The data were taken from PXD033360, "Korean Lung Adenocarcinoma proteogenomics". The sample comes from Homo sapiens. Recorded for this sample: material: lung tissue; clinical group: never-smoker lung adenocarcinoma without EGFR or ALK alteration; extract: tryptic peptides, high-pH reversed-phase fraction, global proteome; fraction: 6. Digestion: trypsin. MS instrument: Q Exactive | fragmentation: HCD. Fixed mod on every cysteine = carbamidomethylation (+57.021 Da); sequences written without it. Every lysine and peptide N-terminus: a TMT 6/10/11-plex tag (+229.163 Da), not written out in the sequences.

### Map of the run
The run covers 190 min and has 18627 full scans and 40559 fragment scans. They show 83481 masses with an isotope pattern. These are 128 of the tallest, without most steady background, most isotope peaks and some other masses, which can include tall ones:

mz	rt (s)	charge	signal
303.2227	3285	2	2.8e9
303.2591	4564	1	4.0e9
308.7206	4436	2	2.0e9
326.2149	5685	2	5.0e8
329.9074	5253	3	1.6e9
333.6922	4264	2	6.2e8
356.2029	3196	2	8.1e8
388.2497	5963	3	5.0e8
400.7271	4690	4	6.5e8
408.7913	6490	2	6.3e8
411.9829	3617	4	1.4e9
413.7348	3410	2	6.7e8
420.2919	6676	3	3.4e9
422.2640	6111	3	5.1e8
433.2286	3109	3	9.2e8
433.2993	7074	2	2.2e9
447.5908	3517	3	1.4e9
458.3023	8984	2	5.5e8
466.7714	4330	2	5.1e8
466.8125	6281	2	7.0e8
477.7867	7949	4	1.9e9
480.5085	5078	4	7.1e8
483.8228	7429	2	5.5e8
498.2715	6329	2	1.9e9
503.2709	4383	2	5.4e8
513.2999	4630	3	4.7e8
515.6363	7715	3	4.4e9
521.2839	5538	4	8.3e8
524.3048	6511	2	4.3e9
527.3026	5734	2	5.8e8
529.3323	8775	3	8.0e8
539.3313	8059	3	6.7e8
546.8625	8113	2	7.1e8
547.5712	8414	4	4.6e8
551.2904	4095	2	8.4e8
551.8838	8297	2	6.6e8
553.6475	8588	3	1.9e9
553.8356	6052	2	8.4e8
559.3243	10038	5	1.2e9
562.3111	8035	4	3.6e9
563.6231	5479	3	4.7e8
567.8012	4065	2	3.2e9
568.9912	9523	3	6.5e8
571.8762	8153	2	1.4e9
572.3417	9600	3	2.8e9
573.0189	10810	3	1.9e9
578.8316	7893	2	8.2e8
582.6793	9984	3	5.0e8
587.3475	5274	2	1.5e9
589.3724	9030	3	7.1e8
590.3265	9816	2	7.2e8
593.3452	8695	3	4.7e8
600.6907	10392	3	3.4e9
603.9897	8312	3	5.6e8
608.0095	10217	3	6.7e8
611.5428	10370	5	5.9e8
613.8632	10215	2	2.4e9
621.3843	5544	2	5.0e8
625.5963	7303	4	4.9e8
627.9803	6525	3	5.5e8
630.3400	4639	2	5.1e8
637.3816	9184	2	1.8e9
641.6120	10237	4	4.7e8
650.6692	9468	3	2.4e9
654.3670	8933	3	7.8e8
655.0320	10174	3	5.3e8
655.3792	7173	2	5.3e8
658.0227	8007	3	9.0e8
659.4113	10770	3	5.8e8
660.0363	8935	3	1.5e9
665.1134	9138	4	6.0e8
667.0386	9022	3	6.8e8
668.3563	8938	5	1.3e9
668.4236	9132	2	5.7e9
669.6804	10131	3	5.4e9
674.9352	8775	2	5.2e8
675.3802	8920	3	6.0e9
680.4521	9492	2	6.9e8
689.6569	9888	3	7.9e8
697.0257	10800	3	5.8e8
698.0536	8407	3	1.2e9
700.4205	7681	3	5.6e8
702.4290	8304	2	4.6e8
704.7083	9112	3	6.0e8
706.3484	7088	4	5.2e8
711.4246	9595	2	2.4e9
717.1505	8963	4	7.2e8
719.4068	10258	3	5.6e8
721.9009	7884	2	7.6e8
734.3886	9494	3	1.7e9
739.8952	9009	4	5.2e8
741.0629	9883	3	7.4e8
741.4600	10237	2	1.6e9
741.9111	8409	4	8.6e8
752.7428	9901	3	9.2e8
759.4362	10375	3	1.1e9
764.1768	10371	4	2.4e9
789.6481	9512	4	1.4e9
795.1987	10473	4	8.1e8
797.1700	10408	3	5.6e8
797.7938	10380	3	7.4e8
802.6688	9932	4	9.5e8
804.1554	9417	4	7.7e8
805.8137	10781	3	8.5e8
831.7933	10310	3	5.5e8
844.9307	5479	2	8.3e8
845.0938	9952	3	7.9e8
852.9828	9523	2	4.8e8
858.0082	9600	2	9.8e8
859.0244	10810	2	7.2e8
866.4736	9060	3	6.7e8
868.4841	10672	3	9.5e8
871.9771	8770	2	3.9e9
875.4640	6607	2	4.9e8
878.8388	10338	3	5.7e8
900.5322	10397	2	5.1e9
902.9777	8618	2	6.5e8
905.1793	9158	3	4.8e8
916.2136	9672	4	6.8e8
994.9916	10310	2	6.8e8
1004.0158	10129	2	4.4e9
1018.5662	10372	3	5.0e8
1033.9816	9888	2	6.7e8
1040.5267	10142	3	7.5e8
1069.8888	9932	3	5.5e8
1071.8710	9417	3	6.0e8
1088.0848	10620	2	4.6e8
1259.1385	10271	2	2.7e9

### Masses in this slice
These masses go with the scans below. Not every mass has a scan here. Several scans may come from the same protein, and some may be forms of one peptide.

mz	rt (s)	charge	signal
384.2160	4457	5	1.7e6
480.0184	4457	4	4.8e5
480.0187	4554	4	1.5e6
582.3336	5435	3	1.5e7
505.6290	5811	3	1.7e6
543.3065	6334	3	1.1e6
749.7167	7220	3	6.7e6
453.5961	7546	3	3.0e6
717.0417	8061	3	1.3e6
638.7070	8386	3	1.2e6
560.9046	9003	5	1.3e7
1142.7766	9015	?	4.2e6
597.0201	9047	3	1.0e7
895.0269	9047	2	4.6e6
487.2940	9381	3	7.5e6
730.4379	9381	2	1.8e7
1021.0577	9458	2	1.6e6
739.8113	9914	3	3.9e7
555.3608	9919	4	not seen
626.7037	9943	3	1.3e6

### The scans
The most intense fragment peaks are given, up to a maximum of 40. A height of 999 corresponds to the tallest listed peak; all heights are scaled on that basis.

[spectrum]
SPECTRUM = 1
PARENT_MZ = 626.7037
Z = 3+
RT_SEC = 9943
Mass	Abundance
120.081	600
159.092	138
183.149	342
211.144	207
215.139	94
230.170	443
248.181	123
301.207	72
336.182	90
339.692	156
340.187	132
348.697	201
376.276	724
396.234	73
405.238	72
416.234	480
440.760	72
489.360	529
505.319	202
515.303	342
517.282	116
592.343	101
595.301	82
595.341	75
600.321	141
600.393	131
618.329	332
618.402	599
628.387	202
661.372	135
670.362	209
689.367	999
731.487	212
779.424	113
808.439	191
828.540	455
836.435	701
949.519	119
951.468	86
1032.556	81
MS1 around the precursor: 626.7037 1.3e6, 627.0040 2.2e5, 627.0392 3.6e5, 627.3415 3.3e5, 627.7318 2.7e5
Peak identities: 376.276: y(1), 489.360: y(2), 618.402: y(3), 731.487: y(4), 828.540: y(5), 301.207: b(1), 416.234: b(2), 517.282: b(3), 618.329: b(4), 689.367: b(5), 836.435: b(6), 949.519: b(7), 600.393: y(3)-H2O, 600.321: b(4)-H2O, 1032.556: b(8)-H2O, 661.372: a(5), 808.439: a(6), 183.149: int(PL-CO), 211.144: int(PL), 215.139: int(LT), 340.187: int(PLE), 120.081: immonium F, 230.170: whole tag
Suggested sequence: AN(deam)TTAFLTPLEIK (almost certain, 99%)
Protein: CD2-associated protein (CD2AP, Q9Y5K6)

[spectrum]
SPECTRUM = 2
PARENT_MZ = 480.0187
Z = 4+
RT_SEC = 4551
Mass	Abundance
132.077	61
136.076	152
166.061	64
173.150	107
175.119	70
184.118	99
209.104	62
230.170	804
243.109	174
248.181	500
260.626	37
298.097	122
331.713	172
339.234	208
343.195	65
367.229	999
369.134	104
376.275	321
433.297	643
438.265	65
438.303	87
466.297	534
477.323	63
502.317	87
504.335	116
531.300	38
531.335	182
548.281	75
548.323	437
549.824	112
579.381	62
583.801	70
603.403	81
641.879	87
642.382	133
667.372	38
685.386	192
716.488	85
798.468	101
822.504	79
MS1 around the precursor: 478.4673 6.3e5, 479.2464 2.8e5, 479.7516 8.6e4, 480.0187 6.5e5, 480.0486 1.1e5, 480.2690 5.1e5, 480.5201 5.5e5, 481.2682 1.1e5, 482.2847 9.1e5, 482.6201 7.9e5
Peak identities: 376.275: y(1), 433.297: y(2), 548.323: y(3), 685.386: y(4), 343.195: y(4)++, 798.468: y(5), 548.281: y(7)++, 583.801: y(8)++, 367.229: b(1), 184.118: b(1)++, 466.297: b(2), 579.381: b(3), 822.504: b(6), 531.300: y(3)-NH3, 667.372: y(4)-H2O, 331.713: b(4)-H2O++, 339.234: a(1), 438.303: a(2), 209.104: int(AH), 298.097: int(HC), 369.134: int(AHC), 230.170: whole tag
Suggested sequence: HVLTAAHCIHDGK (almost certain, 99%)
Protein: Serine protease 23 (PRSS23, O95084)

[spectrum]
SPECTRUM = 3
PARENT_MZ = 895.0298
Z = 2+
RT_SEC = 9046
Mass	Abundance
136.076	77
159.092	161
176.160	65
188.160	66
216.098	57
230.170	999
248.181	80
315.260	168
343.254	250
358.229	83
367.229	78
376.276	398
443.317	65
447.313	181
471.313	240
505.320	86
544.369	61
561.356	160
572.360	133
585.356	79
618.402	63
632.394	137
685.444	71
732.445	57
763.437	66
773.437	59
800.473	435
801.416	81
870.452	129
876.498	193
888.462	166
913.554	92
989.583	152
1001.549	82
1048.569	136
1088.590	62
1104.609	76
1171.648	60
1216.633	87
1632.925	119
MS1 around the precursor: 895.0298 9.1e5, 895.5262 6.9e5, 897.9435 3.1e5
Peak identities: 376.276: y(1), 505.320: y(2), 618.402: y(3), 732.445: y(4), 876.498: y(6), 989.583: y(7), 1104.609: y(8), 343.254: b(1), 471.313: b(2), 572.360: b(3), 685.444: b(4), 800.473: b(5), 913.554: b(6), 1171.648: b(9), 315.260: a(1), 443.317: a(2), 544.369: a(3), 230.170: whole tag
Suggested sequence: LQTLDIGSNLEK (almost certain, 99%)
Protein: EH domain-binding protein 1 (EHBP1, Q8NDI1)

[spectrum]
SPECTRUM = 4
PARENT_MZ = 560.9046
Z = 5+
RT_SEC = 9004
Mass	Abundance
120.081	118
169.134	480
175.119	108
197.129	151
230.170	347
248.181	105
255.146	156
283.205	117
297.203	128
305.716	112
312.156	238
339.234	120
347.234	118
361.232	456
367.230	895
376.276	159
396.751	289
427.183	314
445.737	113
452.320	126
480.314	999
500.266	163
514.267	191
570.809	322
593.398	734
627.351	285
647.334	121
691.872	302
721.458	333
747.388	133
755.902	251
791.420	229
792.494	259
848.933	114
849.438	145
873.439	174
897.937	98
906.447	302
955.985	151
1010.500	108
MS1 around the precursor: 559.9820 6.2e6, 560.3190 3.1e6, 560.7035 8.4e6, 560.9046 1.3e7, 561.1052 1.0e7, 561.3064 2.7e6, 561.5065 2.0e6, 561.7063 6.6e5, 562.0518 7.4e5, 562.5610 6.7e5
Peak identities: 175.119: y(1), 500.266: y(4), 647.334: y(5), 445.737: y(7)++, 514.267: y(8)++, 570.809: y(9)++, 627.351: y(10)++, 691.872: y(11)++, 755.902: y(12)++, 791.420: y(13)++, 848.933: y(14)++, 906.447: y(15)++, 955.985: y(16)++, 367.230: b(1), 480.314: b(2), 593.398: b(3), 297.203: b(3)++, 721.458: b(4), 361.232: b(4)++, 792.494: b(5), 396.751: b(5)++, 255.146: y(2)-NH3, 873.439: y(7)-NH3, 1010.500: y(8)-NH3, 747.388: y(12)-NH3++, 897.937: y(15)-NH3++, 339.234: a(1), 452.320: a(2), 169.134: int(PV-CO), 197.129: int(PV), 312.156: int(PVD), 427.183: int(PVDD), 120.081: immonium F, 230.170: whole tag, 849.438: y(14)++ isotope
Suggested sequence: HLLQAPVDDAQEILHSRFPMPR as its M+1 isotope (almost certain, 99%)
Protein: Protein transport protein Sec23A (SEC23A, Q15436)

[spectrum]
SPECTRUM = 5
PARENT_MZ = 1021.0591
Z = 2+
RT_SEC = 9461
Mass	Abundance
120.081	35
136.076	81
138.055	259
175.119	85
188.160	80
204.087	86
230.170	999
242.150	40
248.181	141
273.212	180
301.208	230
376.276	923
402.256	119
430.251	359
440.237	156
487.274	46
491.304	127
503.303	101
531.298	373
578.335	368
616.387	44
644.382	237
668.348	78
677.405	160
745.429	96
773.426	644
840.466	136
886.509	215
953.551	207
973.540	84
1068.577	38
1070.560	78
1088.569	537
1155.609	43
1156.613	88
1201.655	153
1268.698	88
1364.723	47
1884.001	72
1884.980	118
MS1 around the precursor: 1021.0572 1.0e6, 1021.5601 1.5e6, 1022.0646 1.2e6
Peak identities: 376.276: y(1), 491.304: y(2), 578.335: y(3), 677.405: y(4), 840.466: y(5), 953.551: y(6), 1068.577: y(7), 1155.609: y(8), 1268.698: y(9), 301.208: b(1), 430.251: b(2), 531.298: b(3), 644.382: b(4), 773.426: b(5), 886.509: b(6), 973.540: b(7), 1088.569: b(8), 1201.655: b(9), 1364.723: b(10), 1070.560: b(8)-H2O, 273.212: a(1), 402.256: a(2), 503.303: a(3), 616.387: a(4), 745.429: a(5), 136.076: immonium Y, 230.170: whole tag
Suggested sequence: AETLELSDLYVSDK (almost certain, 99%)
Protein: EH domain-binding protein 1 (EHBP1, Q8NDI1)

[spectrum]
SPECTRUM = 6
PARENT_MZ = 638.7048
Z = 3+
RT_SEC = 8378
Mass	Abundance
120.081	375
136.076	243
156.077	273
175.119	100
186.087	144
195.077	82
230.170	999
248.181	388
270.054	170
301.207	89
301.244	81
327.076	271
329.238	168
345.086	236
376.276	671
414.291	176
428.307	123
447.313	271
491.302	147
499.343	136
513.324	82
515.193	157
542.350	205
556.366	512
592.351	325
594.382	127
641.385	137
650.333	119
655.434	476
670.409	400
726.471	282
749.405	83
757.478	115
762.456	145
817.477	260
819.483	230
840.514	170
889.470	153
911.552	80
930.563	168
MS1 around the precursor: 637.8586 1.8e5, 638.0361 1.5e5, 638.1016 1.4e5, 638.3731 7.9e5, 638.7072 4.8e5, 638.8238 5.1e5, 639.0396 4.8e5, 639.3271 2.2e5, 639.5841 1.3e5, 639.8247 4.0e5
Peak identities: 376.276: y(1), 447.313: y(2), 301.207: b(1), 414.291: b(2), 542.350: b(3), 670.409: b(4), 817.477: b(5), 930.563: b(6), 757.478: y(5)-CH4SO, 120.081: immonium F, 136.076: immonium Y, 230.170: whole tag
Suggested sequence: ALQQFLYVQM(ox)AK (almost certain, 99%)
Protein: Transcription elongation factor SPT6 (SUPT6H, Q7KZ85)

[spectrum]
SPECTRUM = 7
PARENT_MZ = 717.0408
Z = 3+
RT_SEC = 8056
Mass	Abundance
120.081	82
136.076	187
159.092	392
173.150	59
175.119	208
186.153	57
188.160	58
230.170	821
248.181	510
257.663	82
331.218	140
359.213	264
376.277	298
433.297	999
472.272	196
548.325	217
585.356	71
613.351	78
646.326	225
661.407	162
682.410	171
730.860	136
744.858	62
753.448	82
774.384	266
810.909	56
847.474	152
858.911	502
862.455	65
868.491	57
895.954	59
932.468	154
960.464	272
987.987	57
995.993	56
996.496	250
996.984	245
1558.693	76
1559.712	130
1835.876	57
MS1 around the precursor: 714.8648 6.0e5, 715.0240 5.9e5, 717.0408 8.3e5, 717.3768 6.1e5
Peak identities: 376.277: y(1), 433.297: y(2), 548.325: y(3), 661.407: y(4), 847.474: y(6), 895.954: y(14)++, 359.213: b(1), 646.326: b(4), 774.384: b(6), 960.464: b(7), 744.858: b(11)++, 858.911: b(13)++, 331.218: a(1), 932.468: a(7), 159.092: immonium W, 230.170: whole tag
Suggested sequence: ETGEAGWWRGELN(deam)GK (almost certain, 99%)
Protein: CD2-associated protein (CD2AP, Q9Y5K6)

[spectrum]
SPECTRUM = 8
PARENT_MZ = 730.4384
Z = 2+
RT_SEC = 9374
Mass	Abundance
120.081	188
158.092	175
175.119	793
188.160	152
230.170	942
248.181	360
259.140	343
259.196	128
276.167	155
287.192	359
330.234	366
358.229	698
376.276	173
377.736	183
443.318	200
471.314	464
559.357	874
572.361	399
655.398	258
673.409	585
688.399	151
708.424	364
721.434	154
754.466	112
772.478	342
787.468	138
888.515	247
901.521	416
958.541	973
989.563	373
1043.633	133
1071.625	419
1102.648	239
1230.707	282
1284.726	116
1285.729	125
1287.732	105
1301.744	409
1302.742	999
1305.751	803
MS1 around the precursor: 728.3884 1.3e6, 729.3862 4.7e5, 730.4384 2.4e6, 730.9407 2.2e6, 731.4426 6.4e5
Peak identities: 175.119: y(1), 276.167: y(2), 559.357: y(5), 688.399: y(6), 787.468: y(7), 888.515: y(8), 989.563: y(9), 1102.648: y(10), 287.192: b(1), 358.229: b(2), 471.314: b(3), 572.361: b(4), 673.409: b(5), 772.478: b(6), 901.521: b(7), 958.541: b(8), 1071.625: b(9), 158.092: y(1)-NH3, 259.140: y(2)-NH3, 655.398: b(5)-H2O, 754.466: b(6)-H2O, 259.196: a(1), 330.234: a(2), 443.318: a(3), 1043.633: a(9), 721.434: p-H2O++, 230.170: whole tag
Suggested sequence: GALTTVEGLITR (almost certain, 99%)
Protein: Zinc finger protein ZPR1 (ZPR1, O75312)

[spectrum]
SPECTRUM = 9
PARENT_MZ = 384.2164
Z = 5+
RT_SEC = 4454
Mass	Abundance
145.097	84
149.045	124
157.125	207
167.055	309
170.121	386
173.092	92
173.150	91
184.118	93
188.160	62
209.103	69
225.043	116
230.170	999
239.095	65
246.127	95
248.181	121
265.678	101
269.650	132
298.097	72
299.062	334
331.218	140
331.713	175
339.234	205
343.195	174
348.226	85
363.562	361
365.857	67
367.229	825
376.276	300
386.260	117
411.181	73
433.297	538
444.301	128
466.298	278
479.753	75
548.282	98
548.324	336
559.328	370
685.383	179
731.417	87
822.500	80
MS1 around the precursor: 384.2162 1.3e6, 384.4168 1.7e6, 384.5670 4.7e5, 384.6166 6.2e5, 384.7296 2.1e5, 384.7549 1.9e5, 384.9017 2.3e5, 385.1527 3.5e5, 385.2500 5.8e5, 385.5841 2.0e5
The same neutral mass as scan 2, in a different charge state, but 2 min earlier. The peaks in common include that scan's b(2), b(6), y(1), y(2), y(3), y(4), y(4)++ and y(7)++.
Peak identities: 376.276: y(1), 433.297: y(2), 548.324: y(3), 685.383: y(4), 343.195: y(4)++, 479.753: y(6)++, 548.282: y(7)++, 365.857: y(7)+++, 367.229: b(1), 184.118: b(1)++, 466.298: b(2), 822.500: b(6), 331.713: b(4)-H2O++, 339.234: a(1), 145.097: int(TA-CO), 173.092: int(TA), 209.103: int(AH), 298.097: int(HC), 411.181: int(HCI), 230.170: whole tag
Suggested sequence: HVLTAAHCIHDGK (almost certain, 99%)
Protein: Serine protease 23 (PRSS23, O95084)

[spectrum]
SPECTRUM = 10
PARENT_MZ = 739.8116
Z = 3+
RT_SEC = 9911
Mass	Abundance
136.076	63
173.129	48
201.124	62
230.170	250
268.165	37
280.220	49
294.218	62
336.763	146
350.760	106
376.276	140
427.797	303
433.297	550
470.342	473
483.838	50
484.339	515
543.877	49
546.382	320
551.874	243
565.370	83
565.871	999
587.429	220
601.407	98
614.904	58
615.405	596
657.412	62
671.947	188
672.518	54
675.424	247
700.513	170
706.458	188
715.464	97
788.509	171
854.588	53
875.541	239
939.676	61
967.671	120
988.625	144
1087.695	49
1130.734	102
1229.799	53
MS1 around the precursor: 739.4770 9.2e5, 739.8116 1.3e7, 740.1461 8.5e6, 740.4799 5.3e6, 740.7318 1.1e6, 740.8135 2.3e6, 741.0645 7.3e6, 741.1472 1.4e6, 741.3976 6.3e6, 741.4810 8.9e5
Peak identities: 376.276: y(1), 433.297: y(2), 546.382: y(3), 675.424: y(4), 788.509: y(5), 875.541: y(6), 988.625: y(7), 1087.695: y(8), 587.429: b(1), 294.218: b(1)++, 700.513: b(2), 350.760: b(2)++, 854.588: b(4), 427.797: b(4)++, 967.671: b(5), 484.339: b(5)++, 1130.734: b(6), 565.871: b(6)++, 1229.799: b(7), 615.405: b(7)++, 671.947: b(8)++, 715.464: b(9)++, 657.412: y(4)-H2O, 706.458: b(9)-H2O++, 672.518: a(2), 939.676: a(5), 173.129: int(LS-CO), 201.124: int(LS), 268.165: int(IPG), 136.076: immonium Y, 230.170: whole tag
Suggested sequence: KIPGIYVLSLEIGK (almost certain, 99%)
Protein: Palmitoyl-protein thioesterase 1 (PPT1, P50897)

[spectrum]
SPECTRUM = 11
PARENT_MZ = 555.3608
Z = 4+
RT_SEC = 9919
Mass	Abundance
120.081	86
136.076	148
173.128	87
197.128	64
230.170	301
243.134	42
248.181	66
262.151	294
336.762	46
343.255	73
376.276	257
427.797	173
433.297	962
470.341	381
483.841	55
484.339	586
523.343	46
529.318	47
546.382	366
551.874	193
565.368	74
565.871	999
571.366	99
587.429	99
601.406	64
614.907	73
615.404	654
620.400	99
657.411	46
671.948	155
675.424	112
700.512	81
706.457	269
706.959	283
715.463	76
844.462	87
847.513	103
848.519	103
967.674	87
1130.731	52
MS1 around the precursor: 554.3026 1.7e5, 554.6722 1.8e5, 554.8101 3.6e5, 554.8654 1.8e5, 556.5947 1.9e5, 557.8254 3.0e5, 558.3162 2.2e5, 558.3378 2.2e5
Peak identities: 376.276: y(1), 433.297: y(2), 546.382: y(3), 675.424: y(4), 587.429: b(1), 700.512: b(2), 427.797: b(4)++, 967.674: b(5), 484.339: b(5)++, 1130.731: b(6), 565.871: b(6)++, 615.404: b(7)++, 671.948: b(8)++, 715.463: b(9)++, 657.411: y(4)-H2O, 706.457: b(9)-H2O++, 243.134: int(LE), 136.076: immonium Y, 230.170: whole tag, 706.959: b(9)-H2O++ isotope
Suggested sequence: KIPGIYVLSLEIGK as its M+1 isotope (almost certain, 99%)
Protein: Palmitoyl-protein thioesterase 1 (PPT1, P50897)

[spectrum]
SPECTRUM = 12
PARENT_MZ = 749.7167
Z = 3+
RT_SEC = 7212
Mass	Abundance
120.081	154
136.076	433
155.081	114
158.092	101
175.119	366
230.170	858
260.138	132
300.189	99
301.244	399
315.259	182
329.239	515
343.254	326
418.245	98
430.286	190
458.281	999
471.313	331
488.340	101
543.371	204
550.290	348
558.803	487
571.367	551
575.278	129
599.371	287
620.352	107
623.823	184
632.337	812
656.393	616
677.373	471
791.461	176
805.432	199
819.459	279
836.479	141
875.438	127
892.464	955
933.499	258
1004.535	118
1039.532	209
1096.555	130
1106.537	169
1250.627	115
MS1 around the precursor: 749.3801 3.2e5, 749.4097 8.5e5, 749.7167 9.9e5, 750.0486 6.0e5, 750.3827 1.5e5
Peak identities: 175.119: y(1), 620.352: y(5), 677.373: y(6), 805.432: y(7), 892.464: y(8), 1039.532: y(9), 1096.555: y(10), 343.254: b(1), 471.313: b(2), 599.371: b(3), 656.393: b(4), 819.459: b(5), 933.499: b(6), 1004.535: b(7), 158.092: y(1)-NH3, 418.245: y(3)-NH3, 875.438: y(8)-NH3, 1250.627: y(12)-CH4SO, 315.259: a(1), 791.461: a(5), 120.081: immonium F, 136.076: immonium Y, 230.170: whole tag
Suggested sequence: LQQGYNAM(ox)GFSQGGQFLR (highly likely, 90%)
Protein: Palmitoyl-protein thioesterase 1 (PPT1, P50897)

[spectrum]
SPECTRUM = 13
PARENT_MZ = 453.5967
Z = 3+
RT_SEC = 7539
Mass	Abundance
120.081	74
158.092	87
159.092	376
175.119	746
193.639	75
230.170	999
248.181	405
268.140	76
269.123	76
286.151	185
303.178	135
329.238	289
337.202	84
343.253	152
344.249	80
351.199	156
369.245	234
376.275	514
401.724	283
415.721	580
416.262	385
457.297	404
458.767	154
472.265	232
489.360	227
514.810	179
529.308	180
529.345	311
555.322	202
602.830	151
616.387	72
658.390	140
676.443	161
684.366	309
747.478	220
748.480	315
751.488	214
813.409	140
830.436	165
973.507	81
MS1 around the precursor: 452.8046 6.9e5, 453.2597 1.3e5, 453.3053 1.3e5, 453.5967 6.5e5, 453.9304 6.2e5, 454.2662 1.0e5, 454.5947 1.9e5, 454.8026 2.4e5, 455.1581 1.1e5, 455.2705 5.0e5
Peak identities: 175.119: y(1), 303.178: y(2), 416.262: y(3), 529.345: y(4), 658.390: y(5), 973.507: y(7), 193.639: b(1)++, 351.199: b(3)++, 830.436: b(4), 415.721: b(4)++, 472.265: b(5)++, 158.092: y(1)-NH3, 286.151: y(2)-NH3, 555.322: b(2)-NH3, 684.366: b(3)-NH3, 813.409: b(4)-NH3, 159.092: immonium W, 230.170: whole tag
Suggested sequence: RWEELLQR (almost certain, 99%)
Protein: 1-phosphatidylinositol 4,5-bisphosphate phosphodiesterase beta-2 (PLCB2, Q00722)

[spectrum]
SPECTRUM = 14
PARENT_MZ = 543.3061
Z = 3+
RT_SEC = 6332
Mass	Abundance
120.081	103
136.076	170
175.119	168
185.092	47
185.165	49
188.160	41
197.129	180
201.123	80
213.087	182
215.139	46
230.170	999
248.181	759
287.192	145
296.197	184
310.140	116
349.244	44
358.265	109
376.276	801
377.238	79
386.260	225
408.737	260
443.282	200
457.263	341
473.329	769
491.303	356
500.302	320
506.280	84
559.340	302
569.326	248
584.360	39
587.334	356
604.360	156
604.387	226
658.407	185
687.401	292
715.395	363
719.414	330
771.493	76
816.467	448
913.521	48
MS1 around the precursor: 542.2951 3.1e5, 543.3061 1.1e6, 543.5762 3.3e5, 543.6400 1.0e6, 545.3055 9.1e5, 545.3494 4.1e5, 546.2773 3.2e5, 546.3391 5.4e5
Peak identities: 376.276: y(1), 491.303: y(2), 604.387: y(3), 719.414: y(4), 816.467: y(5), 408.737: y(5)++, 913.521: y(6), 457.263: y(6)++, 287.192: b(1), 386.260: b(2), 443.282: b(3), 500.302: b(4), 587.334: b(5), 715.395: b(6), 569.326: b(5)-H2O, 358.265: a(2), 559.340: a(5), 687.401: a(6), 185.092: int(PD-CO), 213.087: int(PD), 310.140: int(PPD), 230.170: whole tag
Suggested sequence: GVGGSQPPDIDK (almost certain, 99%)
Protein: Aminopeptidase N (ANPEP, P15144)

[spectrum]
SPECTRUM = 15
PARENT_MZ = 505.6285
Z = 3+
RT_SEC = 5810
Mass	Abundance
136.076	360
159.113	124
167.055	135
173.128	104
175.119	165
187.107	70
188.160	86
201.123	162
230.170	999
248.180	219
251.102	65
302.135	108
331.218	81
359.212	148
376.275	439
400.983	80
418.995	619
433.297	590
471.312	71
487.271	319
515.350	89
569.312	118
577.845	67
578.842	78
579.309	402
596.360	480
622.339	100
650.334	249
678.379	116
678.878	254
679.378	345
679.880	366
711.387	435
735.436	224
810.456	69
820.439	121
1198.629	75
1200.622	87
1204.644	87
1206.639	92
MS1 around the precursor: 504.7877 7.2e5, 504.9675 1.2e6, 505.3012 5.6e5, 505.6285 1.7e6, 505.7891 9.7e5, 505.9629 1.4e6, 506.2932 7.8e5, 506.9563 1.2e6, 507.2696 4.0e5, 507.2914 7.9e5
Peak identities: 376.275: y(1), 578.842: y(7)++, 359.212: b(1), 487.271: b(2), 650.334: b(3), 820.439: b(5), 515.350: y(2)-NH3, 735.436: y(4)-NH3, 331.218: a(1), 622.339: a(3), 136.076: immonium Y, 230.170: whole tag
Suggested sequence: EQYLGYRK (almost certain, 99%)
Protein: Nucleoporin p58/p45 (NUP58, Q9BVL2)

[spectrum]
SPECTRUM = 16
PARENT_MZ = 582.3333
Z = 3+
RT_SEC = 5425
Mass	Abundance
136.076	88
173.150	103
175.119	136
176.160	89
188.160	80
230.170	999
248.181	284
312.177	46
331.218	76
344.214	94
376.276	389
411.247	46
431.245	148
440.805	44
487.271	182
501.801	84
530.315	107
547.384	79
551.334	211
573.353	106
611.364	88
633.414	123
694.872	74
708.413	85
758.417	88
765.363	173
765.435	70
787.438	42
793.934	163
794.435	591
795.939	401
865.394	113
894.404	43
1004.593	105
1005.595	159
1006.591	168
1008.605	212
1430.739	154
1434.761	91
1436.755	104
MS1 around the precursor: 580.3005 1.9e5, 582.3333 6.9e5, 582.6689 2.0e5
Peak identities: 376.276: y(1), 440.805: y(3)++, 331.218: b(1), 865.394: b(6), 487.271: b(3)-H2O, 230.170: whole tag
Suggested sequence: TSSCAEFKK (highly likely, 90%)
Protein: Hematopoietic progenitor cell antigen CD34 (CD34, P28906)
Probable second peptide in the scan: QEYDESGPSIVHR (3+), giving 175.119: y(1), 312.177: y(2), 411.247: y(3), 611.364: y(5), 708.413: y(6), 765.363: b(4), 765.435: y(7), 894.404: b(5)

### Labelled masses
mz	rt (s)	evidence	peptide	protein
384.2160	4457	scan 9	HVLTAAHCIHDGK	PRSS23
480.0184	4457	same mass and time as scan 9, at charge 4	HVLTAAHCIHDGK	PRSS23
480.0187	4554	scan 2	HVLTAAHCIHDGK	PRSS23
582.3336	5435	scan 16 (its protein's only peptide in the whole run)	TSSCAEFKK	CD34 (rests on one peptide)
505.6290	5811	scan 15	EQYLGYRK	NUP58
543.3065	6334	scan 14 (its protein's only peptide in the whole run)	GVGGSQPPDIDK	ANPEP (rests on one peptide)
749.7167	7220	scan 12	LQQGYNAM(ox)GFSQGGQFLR	PPT1
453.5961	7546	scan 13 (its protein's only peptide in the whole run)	RWEELLQR	PLCB2 (rests on one peptide)
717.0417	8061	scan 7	ETGEAGWWRGELN(deam)GK	CD2AP
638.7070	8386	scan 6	ALQQFLYVQM(ox)AK	SUPT6H
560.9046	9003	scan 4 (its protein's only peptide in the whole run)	HLLQAPVDDAQEILHSRFPMPR as its M+1 isotope	SEC23A (rests on one peptide)
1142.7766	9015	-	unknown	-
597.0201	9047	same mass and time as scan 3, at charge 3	LQTLDIGSNLEK	EHBP1
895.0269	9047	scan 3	LQTLDIGSNLEK	EHBP1
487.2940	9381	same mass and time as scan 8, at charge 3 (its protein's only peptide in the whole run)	GALTTVEGLITR	ZPR1 (rests on one peptide)
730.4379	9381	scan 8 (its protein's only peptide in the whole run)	GALTTVEGLITR	ZPR1 (rests on one peptide)
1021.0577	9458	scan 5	AETLELSDLYVSDK	EHBP1
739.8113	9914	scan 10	KIPGIYVLSLEIGK	PPT1
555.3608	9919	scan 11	KIPGIYVLSLEIGK as its M+1 isotope	PPT1
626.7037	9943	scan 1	AN(deam)TTAFLTPLEIK	CD2AP

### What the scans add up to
- Scans 1 and 7: 2 peptides of CD2-associated protein (CD2AP, Q9Y5K6). These scans cover residues 302-316 and 558-570 of its 639 residues.
- Scans 3 and 5: 2 peptides of EH domain-binding protein 1 (EHBP1, Q8NDI1). These scans cover residues 692-705 and 723-734 of its 1231 residues.
- Scans 10, 11 and 12: 2 peptides of Palmitoyl-protein thioesterase 1 (PPT1, P50897). These scans cover residues 61-74 and 105-122 of its 306 residues.